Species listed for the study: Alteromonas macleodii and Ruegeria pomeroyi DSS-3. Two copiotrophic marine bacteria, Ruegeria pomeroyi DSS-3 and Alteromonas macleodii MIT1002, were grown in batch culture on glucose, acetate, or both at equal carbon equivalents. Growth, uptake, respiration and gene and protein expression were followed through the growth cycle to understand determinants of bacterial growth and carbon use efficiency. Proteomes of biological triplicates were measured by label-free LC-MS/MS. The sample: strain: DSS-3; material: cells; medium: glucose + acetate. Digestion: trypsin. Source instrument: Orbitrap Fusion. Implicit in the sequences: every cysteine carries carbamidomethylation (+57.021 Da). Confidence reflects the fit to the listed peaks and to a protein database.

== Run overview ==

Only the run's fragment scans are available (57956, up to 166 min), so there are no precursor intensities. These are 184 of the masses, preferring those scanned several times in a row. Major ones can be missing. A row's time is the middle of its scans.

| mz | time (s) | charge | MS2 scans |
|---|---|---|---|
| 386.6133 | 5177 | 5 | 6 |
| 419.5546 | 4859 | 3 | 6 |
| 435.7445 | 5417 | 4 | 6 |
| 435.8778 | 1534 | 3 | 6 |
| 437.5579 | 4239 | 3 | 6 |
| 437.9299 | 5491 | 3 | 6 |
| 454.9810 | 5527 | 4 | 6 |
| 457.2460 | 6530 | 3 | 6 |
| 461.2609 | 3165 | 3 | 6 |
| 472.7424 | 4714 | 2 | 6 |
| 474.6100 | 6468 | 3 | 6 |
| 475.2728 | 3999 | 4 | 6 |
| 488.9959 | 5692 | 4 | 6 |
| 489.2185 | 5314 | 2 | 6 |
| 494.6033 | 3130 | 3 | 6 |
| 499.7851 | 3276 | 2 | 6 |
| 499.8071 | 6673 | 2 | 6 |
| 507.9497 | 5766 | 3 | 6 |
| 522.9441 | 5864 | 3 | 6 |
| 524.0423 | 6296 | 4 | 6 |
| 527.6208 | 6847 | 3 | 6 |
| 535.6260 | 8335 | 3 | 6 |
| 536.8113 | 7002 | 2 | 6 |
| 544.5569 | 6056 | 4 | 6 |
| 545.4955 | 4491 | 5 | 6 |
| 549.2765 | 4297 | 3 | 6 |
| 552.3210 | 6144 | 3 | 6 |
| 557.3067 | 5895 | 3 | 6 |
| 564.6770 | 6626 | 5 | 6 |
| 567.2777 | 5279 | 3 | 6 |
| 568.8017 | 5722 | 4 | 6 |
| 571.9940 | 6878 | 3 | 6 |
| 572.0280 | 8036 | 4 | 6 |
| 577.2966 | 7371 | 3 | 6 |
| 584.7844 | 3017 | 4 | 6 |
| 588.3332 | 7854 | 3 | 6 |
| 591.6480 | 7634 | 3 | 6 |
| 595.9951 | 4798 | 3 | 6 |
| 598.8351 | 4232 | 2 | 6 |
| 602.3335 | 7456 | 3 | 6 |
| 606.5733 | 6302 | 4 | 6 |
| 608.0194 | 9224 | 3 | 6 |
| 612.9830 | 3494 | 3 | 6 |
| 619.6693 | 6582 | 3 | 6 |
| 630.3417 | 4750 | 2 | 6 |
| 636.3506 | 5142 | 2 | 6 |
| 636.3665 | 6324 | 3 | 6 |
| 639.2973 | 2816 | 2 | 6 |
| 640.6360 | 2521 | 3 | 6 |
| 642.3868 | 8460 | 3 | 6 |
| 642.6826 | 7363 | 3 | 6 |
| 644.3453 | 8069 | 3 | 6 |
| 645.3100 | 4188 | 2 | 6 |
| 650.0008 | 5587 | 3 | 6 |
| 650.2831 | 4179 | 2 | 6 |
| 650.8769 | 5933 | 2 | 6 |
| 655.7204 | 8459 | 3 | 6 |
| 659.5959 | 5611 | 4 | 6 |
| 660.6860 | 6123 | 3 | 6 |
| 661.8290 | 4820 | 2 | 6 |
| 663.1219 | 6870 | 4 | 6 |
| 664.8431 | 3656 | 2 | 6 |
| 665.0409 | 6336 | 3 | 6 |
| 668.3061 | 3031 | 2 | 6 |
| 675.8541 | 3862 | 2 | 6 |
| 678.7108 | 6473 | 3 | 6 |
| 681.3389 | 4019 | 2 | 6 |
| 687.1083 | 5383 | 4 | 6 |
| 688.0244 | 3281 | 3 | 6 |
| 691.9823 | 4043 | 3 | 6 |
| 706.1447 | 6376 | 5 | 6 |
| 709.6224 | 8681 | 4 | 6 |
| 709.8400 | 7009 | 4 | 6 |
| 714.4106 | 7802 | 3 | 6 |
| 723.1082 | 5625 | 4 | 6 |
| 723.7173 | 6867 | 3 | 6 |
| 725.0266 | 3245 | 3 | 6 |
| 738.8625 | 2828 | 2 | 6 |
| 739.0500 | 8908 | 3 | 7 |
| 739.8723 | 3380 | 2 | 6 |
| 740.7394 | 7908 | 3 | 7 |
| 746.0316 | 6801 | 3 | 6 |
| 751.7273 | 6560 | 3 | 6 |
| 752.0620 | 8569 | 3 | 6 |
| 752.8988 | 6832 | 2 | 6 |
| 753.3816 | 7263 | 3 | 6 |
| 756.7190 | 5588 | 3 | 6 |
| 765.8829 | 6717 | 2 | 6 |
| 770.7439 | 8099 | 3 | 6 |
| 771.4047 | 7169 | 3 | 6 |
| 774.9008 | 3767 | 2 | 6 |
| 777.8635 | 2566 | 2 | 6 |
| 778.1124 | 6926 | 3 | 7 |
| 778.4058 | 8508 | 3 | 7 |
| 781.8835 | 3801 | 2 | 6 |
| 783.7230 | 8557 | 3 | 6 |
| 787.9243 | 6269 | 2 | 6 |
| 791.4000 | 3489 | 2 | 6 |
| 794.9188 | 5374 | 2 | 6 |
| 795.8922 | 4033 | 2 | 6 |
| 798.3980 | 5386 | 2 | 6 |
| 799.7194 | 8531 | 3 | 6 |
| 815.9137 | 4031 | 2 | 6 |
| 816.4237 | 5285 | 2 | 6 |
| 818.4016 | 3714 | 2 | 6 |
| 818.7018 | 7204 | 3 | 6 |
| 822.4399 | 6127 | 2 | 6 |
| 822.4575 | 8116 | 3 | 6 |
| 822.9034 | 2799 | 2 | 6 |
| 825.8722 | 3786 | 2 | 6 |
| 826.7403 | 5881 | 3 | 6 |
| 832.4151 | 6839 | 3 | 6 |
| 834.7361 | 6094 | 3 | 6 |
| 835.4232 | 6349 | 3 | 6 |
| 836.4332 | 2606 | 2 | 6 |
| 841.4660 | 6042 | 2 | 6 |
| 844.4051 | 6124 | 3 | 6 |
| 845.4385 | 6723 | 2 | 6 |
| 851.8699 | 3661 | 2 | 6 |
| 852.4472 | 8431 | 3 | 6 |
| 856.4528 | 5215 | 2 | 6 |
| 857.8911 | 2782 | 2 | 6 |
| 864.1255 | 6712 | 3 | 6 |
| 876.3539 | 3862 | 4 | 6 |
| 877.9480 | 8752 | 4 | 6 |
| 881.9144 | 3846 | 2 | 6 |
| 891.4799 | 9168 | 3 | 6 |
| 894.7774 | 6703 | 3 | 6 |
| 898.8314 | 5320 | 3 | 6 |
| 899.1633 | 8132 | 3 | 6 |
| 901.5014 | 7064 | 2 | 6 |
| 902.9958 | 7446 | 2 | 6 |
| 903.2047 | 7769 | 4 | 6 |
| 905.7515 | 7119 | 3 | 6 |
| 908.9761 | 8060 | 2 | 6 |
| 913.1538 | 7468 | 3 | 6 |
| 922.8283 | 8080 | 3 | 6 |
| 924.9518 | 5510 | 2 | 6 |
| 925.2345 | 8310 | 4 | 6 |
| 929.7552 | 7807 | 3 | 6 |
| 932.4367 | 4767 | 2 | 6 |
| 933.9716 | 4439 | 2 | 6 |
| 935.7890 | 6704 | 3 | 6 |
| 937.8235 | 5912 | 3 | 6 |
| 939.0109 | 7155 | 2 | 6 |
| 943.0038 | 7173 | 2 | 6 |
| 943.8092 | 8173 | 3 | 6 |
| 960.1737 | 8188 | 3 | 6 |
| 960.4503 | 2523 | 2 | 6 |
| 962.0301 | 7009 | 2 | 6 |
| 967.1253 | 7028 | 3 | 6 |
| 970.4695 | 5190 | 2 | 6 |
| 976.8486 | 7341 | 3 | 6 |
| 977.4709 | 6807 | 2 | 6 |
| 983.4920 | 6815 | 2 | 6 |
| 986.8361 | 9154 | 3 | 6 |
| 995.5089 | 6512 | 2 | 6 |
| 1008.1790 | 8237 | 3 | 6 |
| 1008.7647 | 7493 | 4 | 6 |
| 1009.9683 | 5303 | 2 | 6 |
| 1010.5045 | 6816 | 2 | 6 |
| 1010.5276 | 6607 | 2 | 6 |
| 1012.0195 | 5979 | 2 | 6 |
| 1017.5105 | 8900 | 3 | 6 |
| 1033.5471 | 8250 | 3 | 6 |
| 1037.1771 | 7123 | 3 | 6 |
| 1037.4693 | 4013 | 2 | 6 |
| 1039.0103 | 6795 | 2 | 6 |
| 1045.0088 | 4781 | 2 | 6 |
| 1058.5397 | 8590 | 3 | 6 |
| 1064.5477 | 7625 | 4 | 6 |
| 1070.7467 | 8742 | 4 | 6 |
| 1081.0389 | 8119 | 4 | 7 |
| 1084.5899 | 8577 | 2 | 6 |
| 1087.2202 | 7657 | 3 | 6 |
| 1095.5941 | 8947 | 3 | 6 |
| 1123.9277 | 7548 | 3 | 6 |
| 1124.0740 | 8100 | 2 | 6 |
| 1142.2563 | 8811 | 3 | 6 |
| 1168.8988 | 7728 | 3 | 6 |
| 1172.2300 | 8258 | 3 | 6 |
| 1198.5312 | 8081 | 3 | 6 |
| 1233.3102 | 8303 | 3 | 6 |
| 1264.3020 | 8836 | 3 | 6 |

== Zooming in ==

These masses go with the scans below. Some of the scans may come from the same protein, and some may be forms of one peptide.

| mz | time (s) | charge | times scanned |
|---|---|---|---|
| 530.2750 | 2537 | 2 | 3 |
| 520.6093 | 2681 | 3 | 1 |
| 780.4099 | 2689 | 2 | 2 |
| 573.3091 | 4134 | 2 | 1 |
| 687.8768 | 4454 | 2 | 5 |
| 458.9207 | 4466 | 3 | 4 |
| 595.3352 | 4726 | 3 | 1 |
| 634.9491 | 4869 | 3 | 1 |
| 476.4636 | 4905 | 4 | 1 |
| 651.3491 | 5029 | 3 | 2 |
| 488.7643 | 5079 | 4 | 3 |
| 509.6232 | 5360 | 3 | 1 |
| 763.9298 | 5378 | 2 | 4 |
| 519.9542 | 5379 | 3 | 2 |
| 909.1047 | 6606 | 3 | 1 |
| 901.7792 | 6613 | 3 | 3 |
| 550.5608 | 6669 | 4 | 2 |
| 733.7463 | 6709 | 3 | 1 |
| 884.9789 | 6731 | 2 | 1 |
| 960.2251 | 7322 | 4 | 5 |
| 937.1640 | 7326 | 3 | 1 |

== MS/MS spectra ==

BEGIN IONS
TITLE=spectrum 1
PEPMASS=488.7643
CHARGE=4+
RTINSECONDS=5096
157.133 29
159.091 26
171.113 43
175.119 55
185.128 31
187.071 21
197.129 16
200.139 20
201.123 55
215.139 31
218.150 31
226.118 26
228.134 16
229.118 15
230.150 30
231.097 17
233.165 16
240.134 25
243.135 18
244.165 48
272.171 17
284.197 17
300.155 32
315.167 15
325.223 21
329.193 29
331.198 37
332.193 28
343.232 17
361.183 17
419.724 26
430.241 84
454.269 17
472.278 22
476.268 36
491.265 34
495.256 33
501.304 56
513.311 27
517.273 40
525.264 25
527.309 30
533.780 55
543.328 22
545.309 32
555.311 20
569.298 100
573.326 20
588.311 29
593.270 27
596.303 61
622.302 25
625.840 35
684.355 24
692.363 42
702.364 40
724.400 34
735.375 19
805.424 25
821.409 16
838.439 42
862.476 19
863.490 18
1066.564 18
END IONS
What it could be:
  TKLETELADLNKTYNAK, 99%
Source protein: Uncharacterized protein (SPO3325, Q5LN87)
Fragment matches:
mz,ion
569.298,y10²⁺
596.303,y5
533.780,y9²⁺
201.123,y2-NH3
838.439,y7
702.364,b6
476.268,y8²⁺
625.840,y11²⁺
724.400,y6
495.256,y4
300.155,internal LAD
185.128,internal LA
218.150,y2
215.139,internal LE-CO
230.150,b2
157.133,internal LA-CO
332.193,y3
419.724,y7²⁺
525.264,y9-NH3²⁺
684.355,b6-H2O
472.278,b4
325.223,b3-H2O
187.071,internal AD
555.311,b5-H2O
573.326,b5
200.139,y2-H2O
1066.564,y9
243.135,internal LE
231.097,internal ET
343.232,b3
454.269,b4-H2O
821.409,y7-NH3
228.134,internal LN
229.118,internal DL
315.167,y3-NH3

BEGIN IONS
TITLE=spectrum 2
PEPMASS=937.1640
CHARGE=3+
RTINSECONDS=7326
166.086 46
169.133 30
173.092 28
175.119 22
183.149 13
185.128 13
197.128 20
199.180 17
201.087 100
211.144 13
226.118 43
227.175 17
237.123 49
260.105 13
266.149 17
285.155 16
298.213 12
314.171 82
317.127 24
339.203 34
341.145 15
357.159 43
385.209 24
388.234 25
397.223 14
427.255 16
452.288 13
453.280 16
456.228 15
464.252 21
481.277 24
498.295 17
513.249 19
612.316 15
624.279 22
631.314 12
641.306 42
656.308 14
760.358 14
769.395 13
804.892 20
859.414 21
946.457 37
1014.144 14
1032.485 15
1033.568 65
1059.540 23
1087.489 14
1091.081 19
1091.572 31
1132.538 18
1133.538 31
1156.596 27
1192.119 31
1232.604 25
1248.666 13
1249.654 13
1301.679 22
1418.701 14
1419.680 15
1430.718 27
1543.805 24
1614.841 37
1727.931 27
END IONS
What it could be:
  AEILAMDPQIIALENKISVEQDAAAR, 99%
Source protein: Uncharacterized protein (SPO3325, Q5LN87)
Fragment matches:
mz,ion
201.087,b2
314.171,b3
1033.568,y19²⁺
226.118,internal PQ
946.457,y9
1614.841,y15
339.203,internal PQI
1192.119,y22²⁺
173.092,a2
1156.596,y21²⁺
1430.718,y13
1727.931,y16
388.234,y4
1543.805,y14
1059.540,y10
1301.679,y12
175.119,y1
1091.081,y20²⁺
498.295,b5
199.180,internal IL-CO
227.175,internal IL
427.255,b4
341.145,internal DPQ
760.358,y7
185.128,internal LA
1249.654,b12-NH3
1248.666,y23²⁺
452.288,internal PQII
298.213,internal ILA
631.314,y6
Apparently also in the isolation window: LGNPVCPEGYSLSATETGEPVCVGVAF, 3+, precursor 937.44. Ions: y1 166.086, y2 237.123, b3 285.155, b5 481.277, b6 641.306, b10 1087.489

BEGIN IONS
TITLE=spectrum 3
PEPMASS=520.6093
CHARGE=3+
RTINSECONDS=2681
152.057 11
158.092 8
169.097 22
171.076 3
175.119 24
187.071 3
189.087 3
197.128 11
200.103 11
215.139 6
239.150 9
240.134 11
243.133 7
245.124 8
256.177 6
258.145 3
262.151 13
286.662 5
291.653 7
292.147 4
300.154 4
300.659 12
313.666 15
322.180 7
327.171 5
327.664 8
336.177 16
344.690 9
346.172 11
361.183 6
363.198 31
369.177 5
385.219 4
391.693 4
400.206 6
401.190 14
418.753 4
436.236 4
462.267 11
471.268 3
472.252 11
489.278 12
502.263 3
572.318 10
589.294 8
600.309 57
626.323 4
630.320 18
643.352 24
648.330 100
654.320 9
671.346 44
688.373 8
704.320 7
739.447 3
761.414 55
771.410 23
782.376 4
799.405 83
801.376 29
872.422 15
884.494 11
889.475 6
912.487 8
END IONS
What it could be:
  VRESQAQIEGVTSR, 99%
Source protein: Uncharacterized protein (SPO3325, Q5LN87)
Fragment matches:
mz,ion
648.330,y6
799.405,b7
600.309,b5
761.414,y7
671.346,b6
363.198,y3
643.352,a6
175.119,y1
771.410,a7
630.320,y6-H2O
336.177,b6²⁺
262.151,y2
300.659,b5²⁺
200.103,internal QA
462.267,y4
346.172,y3-NH3
884.494,a8
240.134,internal GVT-H2O
472.252,b4
572.318,a5
239.150,b2-NH3
654.320,b6-NH3
327.664,b6-NH3²⁺
245.124,y2-NH3
158.092,y1-NH3
912.487,b8
291.653,b5-H2O²⁺
243.133,internal IE
889.475,y8
256.177,b2
215.139,internal IE-CO
400.206,b7²⁺
327.171,b6-H2O²⁺
436.236,y8-H2O²⁺
292.147,b5-NH3²⁺
300.154,internal IEG
385.219,b3
782.376,b7-NH3
391.693,b7-NH3²⁺
187.071,internal EG
189.087,internal TS
502.263,y5-NH3
171.076,internal TS-H2O
258.145,internal GVT

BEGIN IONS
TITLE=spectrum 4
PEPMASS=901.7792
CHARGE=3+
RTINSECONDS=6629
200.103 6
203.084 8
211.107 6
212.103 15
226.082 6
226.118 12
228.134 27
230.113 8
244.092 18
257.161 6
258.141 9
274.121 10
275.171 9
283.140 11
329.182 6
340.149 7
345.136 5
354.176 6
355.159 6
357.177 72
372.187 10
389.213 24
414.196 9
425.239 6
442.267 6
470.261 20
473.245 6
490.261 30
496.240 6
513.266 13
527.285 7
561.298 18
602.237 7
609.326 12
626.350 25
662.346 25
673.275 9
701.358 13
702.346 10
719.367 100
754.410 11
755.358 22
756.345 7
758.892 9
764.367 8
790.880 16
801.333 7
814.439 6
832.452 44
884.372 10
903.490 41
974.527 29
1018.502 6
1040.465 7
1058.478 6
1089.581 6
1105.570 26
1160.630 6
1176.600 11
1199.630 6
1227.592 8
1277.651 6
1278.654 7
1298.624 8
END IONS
What it could be:
  INEIGVQTDQEAQTAMAAIGTATNQK, 99%
Source protein: Uncharacterized protein (SPO3325, Q5LN87)
Fragment matches:
mz,ion
719.367,y7
357.177,b3
832.452,y8
903.490,y9
490.261,y4
974.527,y10
228.134,b2
1105.570,y11
626.350,b6
662.346,y6
389.213,y3
470.261,b4
244.092,internal NE
561.298,y5
212.103,internal QT-H2O
701.358,y7-H2O
609.326,b6-NH3
754.410,b7
1176.600,y12
702.346,y7-NH3
372.187,y3-NH3
274.121,internal AMA
258.141,y2-NH3
275.171,y2
414.196,internal NEIG
1227.592,b11
203.084,internal AM
230.113,internal QT
1298.624,b12
340.149,b3-NH3
1278.654,y13 iso1
527.285,b5
814.439,y8-H2O
1277.651,y13
226.082,internal NE-H2O
442.267,a4
257.161,y2-H2O
211.107,b2-NH3
200.103,internal AQ
329.182,a3

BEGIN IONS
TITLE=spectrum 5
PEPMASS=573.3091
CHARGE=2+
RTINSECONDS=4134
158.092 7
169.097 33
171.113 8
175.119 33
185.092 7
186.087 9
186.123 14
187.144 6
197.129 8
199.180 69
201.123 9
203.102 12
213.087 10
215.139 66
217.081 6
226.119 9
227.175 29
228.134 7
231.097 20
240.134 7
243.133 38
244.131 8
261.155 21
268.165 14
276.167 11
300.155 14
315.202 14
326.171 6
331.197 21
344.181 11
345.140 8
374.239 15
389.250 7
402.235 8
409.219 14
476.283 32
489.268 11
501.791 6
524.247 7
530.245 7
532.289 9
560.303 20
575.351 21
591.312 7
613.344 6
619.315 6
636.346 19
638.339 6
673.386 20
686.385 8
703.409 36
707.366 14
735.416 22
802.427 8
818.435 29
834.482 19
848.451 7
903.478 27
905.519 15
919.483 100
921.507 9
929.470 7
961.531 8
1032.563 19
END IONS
What it could be:
  LETELADLNK, 90%
Source protein: Uncharacterized protein (SPO3325, Q5LN87)
Fragment matches:
mz,ion
215.139,a2
243.133,b2
903.478,y8
261.155,y2
560.303,y5
673.386,y6
374.239,y3
300.155,internal LAD
489.268,y4
344.181,b3
802.427,y7
244.131,y2-NH3
326.171,b3-H2O
Apparently also in the isolation window: ILTDQVSLTR, 2+, precursor 573.33. Ions: y1 175.119, b2 227.175, y2 276.167, y3 389.250, y4 476.283, y5 575.351, y6 703.409, y7 818.435, y8 919.483, y9 1032.563

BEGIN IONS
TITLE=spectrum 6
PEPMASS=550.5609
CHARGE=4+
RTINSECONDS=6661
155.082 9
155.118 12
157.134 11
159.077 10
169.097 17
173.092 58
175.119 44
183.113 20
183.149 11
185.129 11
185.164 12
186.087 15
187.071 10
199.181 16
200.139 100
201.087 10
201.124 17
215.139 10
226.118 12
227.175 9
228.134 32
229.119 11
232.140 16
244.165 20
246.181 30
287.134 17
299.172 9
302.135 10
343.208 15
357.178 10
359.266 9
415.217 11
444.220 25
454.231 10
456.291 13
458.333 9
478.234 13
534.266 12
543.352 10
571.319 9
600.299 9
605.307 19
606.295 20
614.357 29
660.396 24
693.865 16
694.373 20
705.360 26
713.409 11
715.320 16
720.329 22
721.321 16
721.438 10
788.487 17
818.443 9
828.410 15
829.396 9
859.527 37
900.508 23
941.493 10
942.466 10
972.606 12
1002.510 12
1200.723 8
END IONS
What it could be:
  TANIDDKLQDLIAKSDVIVK, 99%
Source protein: Uncharacterized protein (SPO3325, Q5LN87)
Fragment matches:
mz,ion
173.092,b2
859.527,y8
246.181,y2
660.396,y6
900.508,y16²⁺
605.307,b11-H2O²⁺
287.134,b3
788.487,y7
972.606,y9
415.217,internal SDVI
302.135,internal SDV
357.178,internal LQD
721.438,y13²⁺
543.352,y10²⁺
155.082,b2-H2O
458.333,y4
359.266,y3
299.172,internal ANI
1200.723,y11

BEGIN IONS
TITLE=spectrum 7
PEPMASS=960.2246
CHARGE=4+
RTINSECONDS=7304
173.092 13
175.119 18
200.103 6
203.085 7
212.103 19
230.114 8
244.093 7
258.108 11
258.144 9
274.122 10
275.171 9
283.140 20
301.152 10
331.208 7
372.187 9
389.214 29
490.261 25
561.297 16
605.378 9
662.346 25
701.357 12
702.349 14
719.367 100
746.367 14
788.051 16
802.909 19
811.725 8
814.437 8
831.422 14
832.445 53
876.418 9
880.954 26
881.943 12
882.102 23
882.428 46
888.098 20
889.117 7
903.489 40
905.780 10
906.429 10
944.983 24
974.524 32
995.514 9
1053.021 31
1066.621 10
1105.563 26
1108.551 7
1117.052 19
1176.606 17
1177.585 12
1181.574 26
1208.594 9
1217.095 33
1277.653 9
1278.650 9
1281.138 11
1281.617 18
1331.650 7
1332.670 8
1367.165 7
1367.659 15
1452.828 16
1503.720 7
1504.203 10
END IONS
Relative to scan 4, the neutral mass is about 1134.55 Da heavier. Shared peaks include scan 4's y6, y7, y8, y9, y10, y11, y12 and y13.
What it could be:
  TAQQQDVAHRINEIGVQTDQEAQTAMAAIGTATNQK, 99%
Source protein: Uncharacterized protein (SPO3325, Q5LN87)
Fragment matches:
mz,ion
719.367,y7
832.445,y8
903.489,y9
1217.095,b22²⁺
974.524,y10
1053.021,b19²⁺
389.214,y3
1181.574,b21²⁺
1105.563,y11
880.954,b16²⁺
662.346,y6
490.261,y4
944.983,b17²⁺
283.140,b3-H2O
888.098,b24³⁺
1117.052,b20²⁺
802.909,b14²⁺
212.103,internal QT-H2O
1176.606,y12
561.297,y5
788.051,b21³⁺
1367.659,b25²⁺ iso1
746.367,b13²⁺
702.349,b19³⁺
831.422,b15²⁺
173.092,b2
701.357,y7-H2O
258.108,internal QE
301.152,b3
274.122,internal AMA
995.514,b18²⁺
275.171,y2
1278.650,y13 iso1
1277.653,y13
372.187,y3-NH3
258.144,y2-NH3
811.725,b22³⁺
230.114,internal QT
814.437,y8-H2O
1503.720,b28²⁺
1367.165,b25²⁺
244.093,internal QD
1331.650,b24²⁺
203.085,internal AM
200.103,internal AQ

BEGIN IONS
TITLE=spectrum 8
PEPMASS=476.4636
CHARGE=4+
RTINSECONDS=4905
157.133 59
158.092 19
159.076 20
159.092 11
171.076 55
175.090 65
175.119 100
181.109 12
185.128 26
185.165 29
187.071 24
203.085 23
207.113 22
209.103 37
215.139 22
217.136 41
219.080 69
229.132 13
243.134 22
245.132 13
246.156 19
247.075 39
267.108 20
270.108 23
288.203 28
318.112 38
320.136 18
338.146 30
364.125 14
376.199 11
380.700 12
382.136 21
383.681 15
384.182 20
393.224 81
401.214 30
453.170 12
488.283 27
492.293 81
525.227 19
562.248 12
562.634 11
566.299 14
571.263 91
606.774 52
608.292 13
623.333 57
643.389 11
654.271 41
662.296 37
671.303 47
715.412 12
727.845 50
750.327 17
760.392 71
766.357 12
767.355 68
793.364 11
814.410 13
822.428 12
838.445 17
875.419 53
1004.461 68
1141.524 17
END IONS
What it could be:
  MADMLEAHEDHMVFAR, 99%
Source protein: Uncharacterized protein (SPO3325, Q5LN87)
Fragment matches:
mz,ion
175.119,y1
571.263,y9²⁺
492.293,y4
393.224,y3
760.392,y6
219.080,internal DM-CO
1004.461,y8
175.090,a2
623.333,y5
875.419,y7
727.845,y12²⁺
671.303,y11²⁺
217.136,internal ML-CO
247.075,internal DM
318.112,b3
662.296,y11-H2O²⁺
209.103,internal AH
338.146,internal EAH
187.071,internal AD
203.085,b2
243.134,internal LE
215.139,internal LE-CO
382.136,internal HED
159.076,internal AD-CO
267.108,internal HE
158.092,y1-NH3
246.156,y2
320.136,internal EAH-H2O
1141.524,y9
364.125,internal HED-H2O
245.132,internal ML
229.132,y2-NH3
380.700,y6²⁺
453.170,internal AHED
181.109,internal AH-CO
376.199,y3-NH3
793.364,y13²⁺

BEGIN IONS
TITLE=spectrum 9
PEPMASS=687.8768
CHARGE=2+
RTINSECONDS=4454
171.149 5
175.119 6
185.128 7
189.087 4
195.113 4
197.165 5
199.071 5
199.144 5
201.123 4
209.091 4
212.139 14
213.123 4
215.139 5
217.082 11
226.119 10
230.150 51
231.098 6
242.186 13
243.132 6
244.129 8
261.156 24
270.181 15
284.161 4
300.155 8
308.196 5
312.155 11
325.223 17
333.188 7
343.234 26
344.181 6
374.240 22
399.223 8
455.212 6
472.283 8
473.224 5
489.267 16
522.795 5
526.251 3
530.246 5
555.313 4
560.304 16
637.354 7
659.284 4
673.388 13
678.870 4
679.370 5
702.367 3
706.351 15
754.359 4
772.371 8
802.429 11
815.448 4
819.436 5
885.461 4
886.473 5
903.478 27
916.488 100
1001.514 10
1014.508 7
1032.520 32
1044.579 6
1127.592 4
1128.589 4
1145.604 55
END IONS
Relative to scan 5, the neutral mass is about 229.14 Da heavier. The peaks in common include that scan's y2, y3, y4, y5, y6, y7 and y8.
What it could be:
  TKLETELADLNK, 99%
Source protein: Uncharacterized protein (SPO3325, Q5LN87)
Fragment matches:
mz,ion
1145.604,y10
230.150,b2
1032.520,y9
903.478,y8
343.234,b3
261.156,y2
374.240,y3
325.223,b3-H2O
489.267,y4
560.304,y5
212.139,b2-H2O
673.388,y6
242.186,internal KL
802.429,y7
1001.514,b9
244.129,y2-NH3
300.155,internal LAD
399.223,b7-H2O²⁺
637.354,y11²⁺
1014.508,y9-H2O
185.128,internal LA
344.181,internal LET
243.132,internal LE
231.098,internal ET
473.224,internal LETE
215.139,internal LE-CO
679.370,precursor-NH3²⁺
678.870,precursor-H2O²⁺
213.123,b2-NH3
1128.589,y10-H2O iso1
555.313,b5-H2O
815.448,b7
885.461,y8-H2O
1127.592,y10-H2O
702.367,b6

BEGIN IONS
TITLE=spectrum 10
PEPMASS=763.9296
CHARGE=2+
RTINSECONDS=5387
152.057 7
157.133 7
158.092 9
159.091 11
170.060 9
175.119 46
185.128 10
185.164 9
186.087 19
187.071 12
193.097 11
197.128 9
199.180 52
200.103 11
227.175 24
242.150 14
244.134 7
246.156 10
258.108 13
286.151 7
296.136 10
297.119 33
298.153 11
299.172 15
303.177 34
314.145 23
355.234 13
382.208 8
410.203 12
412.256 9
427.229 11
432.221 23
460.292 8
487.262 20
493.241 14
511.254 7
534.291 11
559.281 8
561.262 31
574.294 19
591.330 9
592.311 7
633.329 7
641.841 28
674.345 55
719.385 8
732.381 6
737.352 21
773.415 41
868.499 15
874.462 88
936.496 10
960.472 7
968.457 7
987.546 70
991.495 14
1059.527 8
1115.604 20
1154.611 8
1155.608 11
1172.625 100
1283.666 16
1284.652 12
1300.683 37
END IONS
What it could be:
  LLQGQLTVLEEQR, 99%
Source protein: Uncharacterized protein (SPO3325, Q5LN87)
Fragment matches:
mz,ion
1172.625,y10
874.462,y7
987.546,y8
674.345,y5
199.180,a2
175.119,y1
773.415,y6
1300.683,y11
303.177,y2
561.262,y4
641.841,y11-H2O²⁺
227.175,b2
432.221,y3
314.145,internal QGQ
1115.604,y9
186.087,internal QG
1283.666,y11-NH3
299.172,internal LQG
242.150,internal LQ
258.108,internal EQ
355.234,b3
1155.608,y10-NH3
427.229,internal LQGQ
158.092,y1-NH3
412.256,b4
1154.611,y10-H2O
286.151,y2-NH3

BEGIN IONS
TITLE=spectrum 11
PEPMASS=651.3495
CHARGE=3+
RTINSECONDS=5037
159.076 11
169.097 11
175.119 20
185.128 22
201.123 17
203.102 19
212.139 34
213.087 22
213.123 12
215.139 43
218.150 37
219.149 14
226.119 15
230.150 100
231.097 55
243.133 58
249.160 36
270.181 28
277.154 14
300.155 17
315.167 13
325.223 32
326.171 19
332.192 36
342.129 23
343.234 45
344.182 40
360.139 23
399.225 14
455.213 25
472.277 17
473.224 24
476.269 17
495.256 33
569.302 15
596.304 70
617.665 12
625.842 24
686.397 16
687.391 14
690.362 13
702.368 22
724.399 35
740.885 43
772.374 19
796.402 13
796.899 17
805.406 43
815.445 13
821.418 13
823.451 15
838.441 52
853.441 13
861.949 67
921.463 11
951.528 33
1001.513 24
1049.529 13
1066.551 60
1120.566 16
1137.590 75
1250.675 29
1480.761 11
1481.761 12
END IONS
Same neutral mass as scan 1, at another charge. Shared peaks include scan 1's y4, y5, y6, y7, y8²⁺, y9, y10²⁺ and y11²⁺.
What it could be:
  TKLETELADLNKTYNAK, 99%
Source protein: Uncharacterized protein (SPO3325, Q5LN87)
Fragment matches:
mz,ion
230.150,b2
1137.590,y10
596.304,y5
861.949,y15²⁺
1066.551,y9
243.133,internal LE
231.097,internal ET
838.441,y7
343.234,b3
740.885,y13²⁺
805.406,y14²⁺
215.139,internal LE-CO
344.182,internal LET
218.150,y2
332.192,y3
724.399,y6
212.139,b2-H2O
495.256,y4
951.528,y8
325.223,b3-H2O
1250.675,y11
1001.513,b9
625.842,y11²⁺
473.224,internal LETE
342.129,internal ETE-H2O
360.139,internal ETE
702.368,b6
213.087,internal ET-H2O
185.128,internal LA
203.102,internal ET-CO
326.171,internal LET-H2O
796.899,y14-NH3²⁺
201.123,y2-NH3
300.155,internal LAD
472.277,b4
476.269,y8²⁺
1120.566,y10-NH3
569.302,y10²⁺
399.225,b7-H2O²⁺
1049.529,y9-NH3
821.418,y7-NH3
796.402,y14-H2O²⁺
853.441,y15-NH3²⁺
690.362,y12²⁺
315.167,y3-NH3
815.445,b7
617.665,y16³⁺
213.123,b2-NH3
1481.761,y13 iso1
1480.761,y13

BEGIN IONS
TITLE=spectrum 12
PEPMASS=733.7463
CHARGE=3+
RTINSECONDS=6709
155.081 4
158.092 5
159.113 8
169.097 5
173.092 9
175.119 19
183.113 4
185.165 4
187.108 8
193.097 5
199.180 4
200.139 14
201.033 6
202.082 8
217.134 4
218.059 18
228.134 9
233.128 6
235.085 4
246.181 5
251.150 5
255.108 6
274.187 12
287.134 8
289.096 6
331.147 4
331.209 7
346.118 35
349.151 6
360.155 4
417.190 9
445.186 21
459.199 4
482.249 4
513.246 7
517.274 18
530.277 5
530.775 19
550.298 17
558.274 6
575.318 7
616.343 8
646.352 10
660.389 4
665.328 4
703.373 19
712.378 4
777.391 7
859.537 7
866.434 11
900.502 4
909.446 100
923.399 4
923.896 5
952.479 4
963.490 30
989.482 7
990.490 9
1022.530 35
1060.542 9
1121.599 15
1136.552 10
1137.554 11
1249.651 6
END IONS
The same neutral mass as scan 6, in a different charge state. The peaks in common include scan 6's b2, b3, y2, y6, y8 and y16²⁺.
What it could be:
  TANIDDKLQDLIAKSDVIVK, 90%
Source protein: Uncharacterized protein (SPO3325, Q5LN87)
Fragment matches:
mz,ion
173.092,b2
287.134,b3
859.537,y8
246.181,y2
155.081,b2-H2O
660.389,y6
900.502,y16²⁺
Apparently also in the isolation window: SNFLLHYNFPPYSVGEVGR, 3+, precursor 732.70. Ions: y1 175.119, b2 202.082, y3 331.209, b3 349.151, y5 517.274, b5 575.318, y6 616.343, y7 703.373, b6 712.378, y8 866.434, y9 963.490, b8 989.482, y10 1060.542, b9 1136.552

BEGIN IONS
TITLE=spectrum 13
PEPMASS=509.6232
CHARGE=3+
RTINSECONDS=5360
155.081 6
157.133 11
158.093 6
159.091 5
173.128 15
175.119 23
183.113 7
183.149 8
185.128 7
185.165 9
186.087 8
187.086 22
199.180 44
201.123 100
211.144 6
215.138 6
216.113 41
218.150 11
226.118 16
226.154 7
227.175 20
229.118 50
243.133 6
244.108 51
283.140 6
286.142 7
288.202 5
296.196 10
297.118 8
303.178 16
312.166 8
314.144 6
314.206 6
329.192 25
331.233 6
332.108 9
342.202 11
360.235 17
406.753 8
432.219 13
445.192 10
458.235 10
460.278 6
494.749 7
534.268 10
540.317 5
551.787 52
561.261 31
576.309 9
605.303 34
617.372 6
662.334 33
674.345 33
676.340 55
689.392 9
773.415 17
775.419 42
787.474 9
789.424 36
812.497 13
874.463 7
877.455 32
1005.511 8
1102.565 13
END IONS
Same neutral mass as scan 10, at another charge and at about the same time. Shared peaks include that scan's b2, y1, y2, y3, y4, y5, y6 and y7.
What it could be:
  LLQGQLTVLEEQR, 99%
Source protein: Uncharacterized protein (SPO3325, Q5LN87)
Fragment matches:
mz,ion
199.180,a2
674.345,y5
561.261,y4
175.119,y1
227.175,b2
773.415,y6
303.178,y2
432.219,y3
874.463,y7
158.093,y1-NH3
540.317,b5

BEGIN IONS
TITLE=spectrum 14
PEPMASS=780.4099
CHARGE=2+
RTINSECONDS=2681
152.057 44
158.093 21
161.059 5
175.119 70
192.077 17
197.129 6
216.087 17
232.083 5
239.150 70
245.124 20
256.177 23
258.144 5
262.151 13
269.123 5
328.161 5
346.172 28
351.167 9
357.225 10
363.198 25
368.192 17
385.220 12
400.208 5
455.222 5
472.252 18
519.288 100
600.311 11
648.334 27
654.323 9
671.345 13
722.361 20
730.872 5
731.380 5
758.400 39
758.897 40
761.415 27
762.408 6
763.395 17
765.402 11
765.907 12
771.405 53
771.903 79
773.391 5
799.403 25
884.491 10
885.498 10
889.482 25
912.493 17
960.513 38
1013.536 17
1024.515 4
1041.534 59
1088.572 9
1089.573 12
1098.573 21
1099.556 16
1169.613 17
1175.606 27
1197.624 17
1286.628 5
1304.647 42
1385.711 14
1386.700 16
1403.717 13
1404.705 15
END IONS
The same neutral mass as scan 3, in a different charge state and at about the same time. Shared peaks include that scan's b7²⁺, b8, y1, y2, y3, y6, y7 and y8.
What it could be:
  VRESQAQIEGVTSR, 99%
Source protein: Uncharacterized protein (SPO3325, Q5LN87)
Fragment matches:
mz,ion
519.288,y5
771.903,precursor-NH3²⁺
175.119,y1
239.150,b2-NH3
1041.534,b9
771.405,precursor-H2O²⁺
1304.647,y12
960.513,y9
346.172,y3-NH3
761.415,y7
648.334,y6
1175.606,y11
363.198,y3
889.482,y8
799.403,b7
256.177,b2
158.093,y1-NH3
245.124,y2-NH3
722.361,y13-NH3²⁺
472.252,b4
1197.624,b11
912.493,b8
368.192,b3-NH3
1013.536,a9
1385.711,b13
671.345,b6
262.151,y2
1089.573,y10 iso1
385.220,b3
600.311,b5
885.498,a8 iso1
357.225,a3
884.491,a8
1088.572,y10
654.323,b6-NH3
1286.628,y12-H2O
731.380,y13²⁺ iso1
258.144,internal GVT
328.161,internal QAQ
455.222,b4-NH3
730.872,y13²⁺
400.208,b7²⁺
1024.515,b9-NH3

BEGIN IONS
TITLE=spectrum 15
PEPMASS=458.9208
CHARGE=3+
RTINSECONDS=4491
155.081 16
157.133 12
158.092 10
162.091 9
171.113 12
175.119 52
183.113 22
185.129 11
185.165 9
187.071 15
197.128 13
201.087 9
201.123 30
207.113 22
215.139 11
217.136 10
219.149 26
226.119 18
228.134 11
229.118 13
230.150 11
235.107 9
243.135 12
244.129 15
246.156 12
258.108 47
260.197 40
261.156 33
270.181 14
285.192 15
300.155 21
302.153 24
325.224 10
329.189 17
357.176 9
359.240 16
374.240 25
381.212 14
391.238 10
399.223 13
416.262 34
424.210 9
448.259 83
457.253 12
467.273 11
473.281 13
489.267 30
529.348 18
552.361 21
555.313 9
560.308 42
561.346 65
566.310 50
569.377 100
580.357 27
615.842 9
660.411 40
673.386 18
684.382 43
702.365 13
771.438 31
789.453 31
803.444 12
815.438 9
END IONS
Same neutral mass as scan 9, at another charge. Recurring here: that scan's b2, b6, y2, y3, y4, y5 and y6.
What it could be:
  TKLETELADLNK, 99%
Source protein: Uncharacterized protein (SPO3325, Q5LN87)
Fragment matches:
mz,ion
560.308,y5
261.156,y2
489.267,y4
374.240,y3
673.386,y6
244.129,y2-NH3
702.365,b6
399.223,b7-H2O²⁺
230.150,b2
325.224,b3-H2O
555.313,b5-H2O

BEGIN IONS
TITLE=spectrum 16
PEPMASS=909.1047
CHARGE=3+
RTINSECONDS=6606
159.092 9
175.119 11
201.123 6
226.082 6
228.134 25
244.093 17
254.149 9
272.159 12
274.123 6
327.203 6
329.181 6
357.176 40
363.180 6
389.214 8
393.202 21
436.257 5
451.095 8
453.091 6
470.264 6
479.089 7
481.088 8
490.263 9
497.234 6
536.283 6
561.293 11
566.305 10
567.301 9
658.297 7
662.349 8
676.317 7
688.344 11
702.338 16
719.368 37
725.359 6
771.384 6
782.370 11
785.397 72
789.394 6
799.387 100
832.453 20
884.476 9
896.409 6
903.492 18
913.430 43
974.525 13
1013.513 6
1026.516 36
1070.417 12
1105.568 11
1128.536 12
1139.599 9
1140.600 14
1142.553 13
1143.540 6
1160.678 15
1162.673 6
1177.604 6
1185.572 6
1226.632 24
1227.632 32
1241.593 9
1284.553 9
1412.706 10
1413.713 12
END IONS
What it could be:
  INEIGVQTDQEAQTAMAAIGTATNQK with a sodium ion in place of a proton (+21.982 Da); the site is not settled, 40%
Source protein: Uncharacterized protein (SPO3325, Q5LN87), if the peptide is right
Fragment matches:
mz,ion
357.176,b3
719.368,y7
228.134,b2
832.453,y8
903.492,y9
702.338,y7-NH3
974.525,y10
272.159,internal IGT
1128.536,y22²⁺
1105.568,y11
561.293,y5
490.263,y4
254.149,internal IGT-H2O
389.214,y3
662.349,y6
470.264,b4
329.181,a3
274.123,internal AMA

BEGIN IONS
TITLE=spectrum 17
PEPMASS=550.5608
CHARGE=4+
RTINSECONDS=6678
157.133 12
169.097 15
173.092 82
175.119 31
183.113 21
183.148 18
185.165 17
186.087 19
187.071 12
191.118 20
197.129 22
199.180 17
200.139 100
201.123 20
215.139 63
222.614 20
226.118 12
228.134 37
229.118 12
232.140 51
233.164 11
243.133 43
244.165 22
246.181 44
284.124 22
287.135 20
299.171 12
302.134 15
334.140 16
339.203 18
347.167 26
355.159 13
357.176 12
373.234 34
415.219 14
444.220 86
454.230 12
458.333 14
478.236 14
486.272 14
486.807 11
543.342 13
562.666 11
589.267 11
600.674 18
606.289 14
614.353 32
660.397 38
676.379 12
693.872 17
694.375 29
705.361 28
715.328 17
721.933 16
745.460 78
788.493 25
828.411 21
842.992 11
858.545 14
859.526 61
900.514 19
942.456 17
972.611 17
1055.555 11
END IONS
Same precursor as scan 6 and at about the same time. Recurring here: scan 6's y2, y4, y6, y7, y8, y9, y10²⁺ and y16²⁺.
What it could be:
  TANIDDKLQDLIAKSDVIVK, 99%
Source protein: Uncharacterized protein (SPO3325, Q5LN87)
Fragment matches:
mz,ion
173.092,b2
859.526,y8
246.181,y2
660.397,y6
788.493,y7
284.124,internal SDV-H2O
287.135,b3
900.514,y16²⁺
600.674,y16³⁺
972.611,y9
302.134,internal SDV
458.333,y4
415.219,internal SDVI
543.342,y10²⁺
676.379,y18³⁺
357.176,internal LQD
299.171,internal ANI
842.992,y15²⁺
486.807,y9²⁺

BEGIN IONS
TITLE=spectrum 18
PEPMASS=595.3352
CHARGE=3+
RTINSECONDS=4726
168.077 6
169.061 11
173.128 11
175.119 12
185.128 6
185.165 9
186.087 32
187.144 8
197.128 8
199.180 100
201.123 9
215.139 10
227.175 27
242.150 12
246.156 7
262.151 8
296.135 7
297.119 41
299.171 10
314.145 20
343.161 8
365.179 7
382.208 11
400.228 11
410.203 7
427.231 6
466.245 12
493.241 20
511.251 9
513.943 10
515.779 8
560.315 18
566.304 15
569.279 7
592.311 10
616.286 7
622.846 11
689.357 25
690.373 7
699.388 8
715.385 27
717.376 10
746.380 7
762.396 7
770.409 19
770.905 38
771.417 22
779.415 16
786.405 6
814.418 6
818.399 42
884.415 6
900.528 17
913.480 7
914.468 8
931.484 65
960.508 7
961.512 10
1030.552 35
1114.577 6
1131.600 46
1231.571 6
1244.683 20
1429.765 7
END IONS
Relative to scan 13, the neutral mass is about 257.14 Da heavier. Recurring here: that scan's b2. Moved by the same mass: scan 13's y2 to 560.315 (y4 here), y3 to 689.357 (y5 here), y4 to 818.399 (y6 here), y5 to 931.484 (y7 here), y6 to 1030.552 (y8 here).
What it could be:
  LLQGQLTVLEEQREK, 99%
Source protein: Uncharacterized protein (SPO3325, Q5LN87)
Fragment matches:
mz,ion
199.180,a2
931.484,y7
1131.600,y9
818.399,y6
770.905,y13-NH3²⁺
1030.552,y8
186.087,internal QG
227.175,b2
715.385,y12²⁺
689.357,y5
314.145,internal QGQ
1244.683,y10
770.409,y13-H2O²⁺
560.315,y4
779.415,y13²⁺
566.304,y9²⁺
466.245,y7²⁺
242.150,internal LQ
622.846,y10²⁺
173.128,internal TV-CO
215.139,internal LT
299.171,internal LQG
201.123,internal TV
515.779,y8²⁺
197.128,internal LT-H2O
187.144,internal LT-CO
1429.765,y12
913.480,y7-H2O
427.231,internal LQGQ
1114.577,y9-NH3

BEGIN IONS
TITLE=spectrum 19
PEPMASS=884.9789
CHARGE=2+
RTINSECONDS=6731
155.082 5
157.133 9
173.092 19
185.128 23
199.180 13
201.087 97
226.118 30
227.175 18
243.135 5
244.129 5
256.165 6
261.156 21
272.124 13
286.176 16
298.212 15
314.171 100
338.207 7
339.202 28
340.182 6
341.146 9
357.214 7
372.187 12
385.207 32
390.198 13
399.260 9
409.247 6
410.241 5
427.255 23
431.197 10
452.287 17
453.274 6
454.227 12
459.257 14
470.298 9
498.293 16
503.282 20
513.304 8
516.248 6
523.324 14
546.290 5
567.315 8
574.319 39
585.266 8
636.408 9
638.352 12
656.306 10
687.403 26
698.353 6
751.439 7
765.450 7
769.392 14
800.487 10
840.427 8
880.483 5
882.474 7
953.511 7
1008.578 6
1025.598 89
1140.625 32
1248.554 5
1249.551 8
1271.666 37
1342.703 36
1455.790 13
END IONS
Against scan 2, this peptide measures about 1040.53 Da lighter. The peaks in common include scan 2's b2, b3, b4 and b5. Shifted by that mass: scan 2's y12 to 261.156 (y2 here), y13 to 390.198 (y3 here), y14 to 503.282 (y4 here), y15 to 574.319 (y5 here), y16 to 687.403 (y6 here).
What it could be:
  AEILAMDPQIIALENK, 99%
Source protein: Uncharacterized protein (SPO3325, Q5LN87)
Fragment matches:
mz,ion
314.171,b3
201.087,b2
1025.598,y9
574.319,y5
1271.666,y11
1342.703,y12
1140.625,y10
226.118,internal PQ
339.202,internal PQI
687.403,y6
185.128,internal LA
427.255,b4
261.156,y2
503.282,y4
173.092,a2
227.175,internal IL
452.287,internal PQII
498.293,b5
286.176,a3
298.212,internal ILA
523.324,internal PQIIA
1455.790,y13
199.180,internal IL-CO
390.198,y3
372.187,y3-H2O
454.227,internal DPQI
431.197,internal LAMD
800.487,y7
157.133,internal LA-CO
399.260,a4
470.298,a5
636.408,internal PQIIAL
341.146,internal DPQ
513.304,y9²⁺
409.247,b4-H2O
1008.578,y9-NH3
243.135,internal EI
244.129,y2-NH3

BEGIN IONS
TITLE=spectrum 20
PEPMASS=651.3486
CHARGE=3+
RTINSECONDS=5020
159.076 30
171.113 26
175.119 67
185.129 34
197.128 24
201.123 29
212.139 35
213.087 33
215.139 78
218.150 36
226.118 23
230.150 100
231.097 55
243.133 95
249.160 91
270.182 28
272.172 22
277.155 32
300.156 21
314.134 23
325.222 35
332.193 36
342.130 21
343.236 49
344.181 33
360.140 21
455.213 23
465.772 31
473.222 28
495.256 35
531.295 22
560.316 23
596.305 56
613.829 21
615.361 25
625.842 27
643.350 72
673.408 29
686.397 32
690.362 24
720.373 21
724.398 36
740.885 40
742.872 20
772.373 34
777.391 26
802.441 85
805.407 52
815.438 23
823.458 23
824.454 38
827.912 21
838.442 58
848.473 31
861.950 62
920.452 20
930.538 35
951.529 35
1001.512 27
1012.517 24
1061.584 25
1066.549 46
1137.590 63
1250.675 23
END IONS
The same precursor as scan 11 and at about the same time. The peaks in common include scan 11's y9, y10, y11, y11²⁺, y12²⁺, y13²⁺, y14²⁺ and y15²⁺.
What it could be:
  TKLETELADLNKTYNAK, 99%
Source protein: Uncharacterized protein (SPO3325, Q5LN87)
Fragment matches:
mz,ion
230.150,b2
1137.590,y10
861.950,y15²⁺
838.442,y7
596.305,y5
805.407,y14²⁺
343.236,b3
1066.549,y9
740.885,y13²⁺
218.150,y2
724.398,y6
332.193,y3
495.256,y4
212.139,b2-H2O
325.222,b3-H2O
951.529,y8
344.181,internal LET
201.123,y2-NH3
473.222,internal LETE
1001.512,b9
625.842,y11²⁺
690.362,y12²⁺
1250.675,y11
342.130,internal ETE-H2O
300.156,internal LAD
360.140,internal ETE

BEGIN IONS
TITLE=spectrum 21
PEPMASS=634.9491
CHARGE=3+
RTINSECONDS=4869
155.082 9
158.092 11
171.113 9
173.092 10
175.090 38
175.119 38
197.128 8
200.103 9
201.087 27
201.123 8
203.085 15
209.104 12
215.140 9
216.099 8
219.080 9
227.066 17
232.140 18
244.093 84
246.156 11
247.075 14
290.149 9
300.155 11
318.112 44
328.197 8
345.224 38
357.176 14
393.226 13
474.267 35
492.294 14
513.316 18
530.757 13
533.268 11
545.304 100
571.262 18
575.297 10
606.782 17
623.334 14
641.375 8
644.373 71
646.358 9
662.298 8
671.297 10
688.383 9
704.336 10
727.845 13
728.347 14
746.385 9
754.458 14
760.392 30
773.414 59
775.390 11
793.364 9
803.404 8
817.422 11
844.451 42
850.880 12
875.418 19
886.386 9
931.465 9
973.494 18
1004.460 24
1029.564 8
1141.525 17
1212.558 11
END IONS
Same neutral mass as scan 8, in a different charge state. Recurring here: that scan's y6, y7, y8, y9, y9²⁺, y11²⁺, y12²⁺ and y13²⁺.
What it could be:
  MADMLEAHEDHMVFAR, 99%
Source protein: Uncharacterized protein (SPO3325, Q5LN87)
Fragment matches:
mz,ion
318.112,b3
175.119,y1
175.090,a2
760.392,y6
1004.460,y8
875.418,y7
571.262,y9²⁺
1141.525,y9
606.782,y10²⁺
203.085,b2
728.347,y12²⁺ iso1
492.294,y4
623.334,y5
393.226,y3
727.845,y12²⁺
850.880,y14²⁺
246.156,y2
158.092,y1-NH3
1212.558,y10
671.297,y11²⁺
793.364,y13²⁺
662.298,y11-H2O²⁺
Apparently also in the isolation window: DQIKNFGQEAEVAEIGR, 3+, precursor 635.32. Ions: y2 232.140, b2 244.093, y3 345.224, b3 357.176, y4 474.267, y5 545.304, y6 644.373, b6 746.385, y7 773.414, b7 803.404, y8 844.451, b8 931.465, y9 973.494

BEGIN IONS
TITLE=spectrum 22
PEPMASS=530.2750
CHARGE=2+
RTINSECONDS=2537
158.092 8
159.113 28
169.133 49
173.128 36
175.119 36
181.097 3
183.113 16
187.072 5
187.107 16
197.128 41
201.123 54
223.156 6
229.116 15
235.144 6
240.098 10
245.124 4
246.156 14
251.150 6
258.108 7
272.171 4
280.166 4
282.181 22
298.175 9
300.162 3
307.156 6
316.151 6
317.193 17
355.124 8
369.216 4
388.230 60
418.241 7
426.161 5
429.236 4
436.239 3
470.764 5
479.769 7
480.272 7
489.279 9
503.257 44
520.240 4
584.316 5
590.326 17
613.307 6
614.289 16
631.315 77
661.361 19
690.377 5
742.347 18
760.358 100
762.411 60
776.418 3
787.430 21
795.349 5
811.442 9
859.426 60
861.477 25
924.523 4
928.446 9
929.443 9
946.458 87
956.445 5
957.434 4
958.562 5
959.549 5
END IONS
Compared with scan 2, this peptide measures about 1749.93 Da lighter. Shared peaks include that scan's y1, y4, y6, y7 and y9.
What it could be:
  ISVEQDAAAR, 99%
Source protein: Uncharacterized protein (SPO3325, Q5LN87)
Fragment matches:
mz,ion
760.358,y7
946.458,y9
631.315,y6
859.426,y8
388.230,y4
201.123,b2
503.257,y5
173.128,a2
175.119,y1
159.113,internal SV-CO
282.181,b3-H2O
742.347,y7-H2O
317.193,y3
183.113,b2-H2O
614.289,y6-NH3
187.107,internal SV
229.116,internal VE
246.156,y2
240.098,internal EQ-H2O
929.443,y9-H2O iso1
928.446,y9-H2O
158.092,y1-NH3
258.108,internal EQ
316.151,internal SVE
613.307,y6-H2O
307.156,y6-H2O²⁺
187.072,internal DA
429.236,b4
Apparently also in the isolation window: VPVTATAGVSR, 2+, precursor 529.30. Ions: b2 197.128, y4 418.241, y5 489.279, y6 590.326, y7 661.361, y8 762.411, y9 861.477

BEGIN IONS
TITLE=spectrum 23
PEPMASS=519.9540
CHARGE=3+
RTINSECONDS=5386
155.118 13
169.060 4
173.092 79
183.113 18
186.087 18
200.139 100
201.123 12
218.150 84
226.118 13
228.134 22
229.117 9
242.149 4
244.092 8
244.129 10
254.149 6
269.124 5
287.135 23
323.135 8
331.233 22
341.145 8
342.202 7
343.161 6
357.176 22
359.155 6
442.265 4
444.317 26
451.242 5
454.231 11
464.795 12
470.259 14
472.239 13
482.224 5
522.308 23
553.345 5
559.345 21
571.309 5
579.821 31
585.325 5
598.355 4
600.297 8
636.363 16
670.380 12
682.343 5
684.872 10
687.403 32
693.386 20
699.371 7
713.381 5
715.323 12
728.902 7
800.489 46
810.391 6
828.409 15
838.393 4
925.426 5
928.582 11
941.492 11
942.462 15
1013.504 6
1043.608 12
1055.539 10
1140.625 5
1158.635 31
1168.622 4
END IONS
Compared with scan 17, the neutral mass is about 641.37 Da lighter. Shared peaks include scan 17's b2 and b3. Moved by the same mass, divided by the ion's charge: that scan's y8 to 218.150 (y2 here), y9 to 331.233 (y3 here), y15²⁺ to 522.308 (y9²⁺ here), y16²⁺ to 579.821 (y10²⁺ here).
What it could be:
  TANIDDKLQDLIAK, 99%
Source protein: Uncharacterized protein (SPO3325, Q5LN87)
Fragment matches:
mz,ion
200.139,y2-H2O
218.150,y2
173.092,b2
800.489,y7
687.403,y6
579.821,y10²⁺
1158.635,y10
444.317,y4
522.308,y9²⁺
287.135,b3
331.233,y3
357.176,internal LQD
228.134,internal NI
559.345,y5
693.386,y12²⁺
186.087,internal AN
636.363,y11²⁺
470.259,internal LQDL
472.239,internal IDDK
670.380,y6-NH3
464.795,y8²⁺
201.123,y2-NH3
1043.608,y9
928.582,y8
684.872,y12-NH3²⁺
244.129,internal DK
229.117,internal ID
244.092,internal QD
728.902,y13²⁺
342.202,internal DLI
359.155,internal DDK
343.161,internal NID
1140.625,y10-H2O
269.124,b3-H2O
571.309,y10-NH3²⁺
242.149,internal LQ

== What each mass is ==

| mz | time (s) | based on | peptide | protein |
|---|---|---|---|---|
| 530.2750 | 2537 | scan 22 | ISVEQDAAAR | Uncharacterized protein (Q5LN87) |
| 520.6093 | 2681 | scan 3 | VRESQAQIEGVTSR | Uncharacterized protein (Q5LN87) |
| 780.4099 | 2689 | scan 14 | VRESQAQIEGVTSR | Uncharacterized protein (Q5LN87) |
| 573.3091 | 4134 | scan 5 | LETELADLNK | Uncharacterized protein (Q5LN87) |
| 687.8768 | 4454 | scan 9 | TKLETELADLNK | Uncharacterized protein (Q5LN87) |
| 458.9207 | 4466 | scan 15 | TKLETELADLNK | Uncharacterized protein (Q5LN87) |
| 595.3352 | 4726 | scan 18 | LLQGQLTVLEEQREK | Uncharacterized protein (Q5LN87) |
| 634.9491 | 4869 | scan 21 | MADMLEAHEDHMVFAR | Uncharacterized protein (Q5LN87) |
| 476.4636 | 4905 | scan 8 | MADMLEAHEDHMVFAR | Uncharacterized protein (Q5LN87) |
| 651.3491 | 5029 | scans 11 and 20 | TKLETELADLNKTYNAK | Uncharacterized protein (Q5LN87) |
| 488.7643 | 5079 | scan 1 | TKLETELADLNKTYNAK | Uncharacterized protein (Q5LN87) |
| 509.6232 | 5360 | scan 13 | LLQGQLTVLEEQR | Uncharacterized protein (Q5LN87) |
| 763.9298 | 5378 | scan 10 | LLQGQLTVLEEQR | Uncharacterized protein (Q5LN87) |
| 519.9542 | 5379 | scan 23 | TANIDDKLQDLIAK | Uncharacterized protein (Q5LN87) |
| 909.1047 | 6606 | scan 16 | INEIGVQTDQEAQTAMAAIGTATNQK, carrying a sodium ion in place of a proton (+21.982 Da) at an undetermined site (only a guess) | Uncharacterized protein (Q5LN87), if the peptide is right |
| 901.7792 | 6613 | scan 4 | INEIGVQTDQEAQTAMAAIGTATNQK | Uncharacterized protein (Q5LN87) |
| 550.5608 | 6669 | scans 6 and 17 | TANIDDKLQDLIAKSDVIVK | Uncharacterized protein (Q5LN87) |
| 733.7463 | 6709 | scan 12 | TANIDDKLQDLIAKSDVIVK | Uncharacterized protein (Q5LN87) |
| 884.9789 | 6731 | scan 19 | AEILAMDPQIIALENK | Uncharacterized protein (Q5LN87) |
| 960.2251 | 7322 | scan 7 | TAQQQDVAHRINEIGVQTDQEAQTAMAAIGTATNQK | Uncharacterized protein (Q5LN87) |
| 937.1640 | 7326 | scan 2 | AEILAMDPQIIALENKISVEQDAAAR | Uncharacterized protein (Q5LN87) |

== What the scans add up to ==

- Scans 1, 2, 3, 4, 5, 6, 7, 8, 9, 10, 11, 12, 13, 14, 15, 17, 18, 19, 20, 21, 22 and 23: 14 peptides of Uncharacterized protein (SPO3325, Q5LN87). These scans cover residues 17-30, 115-149, 173-215 and 277-328 of its 359 residues. Scan 16 may belong here too.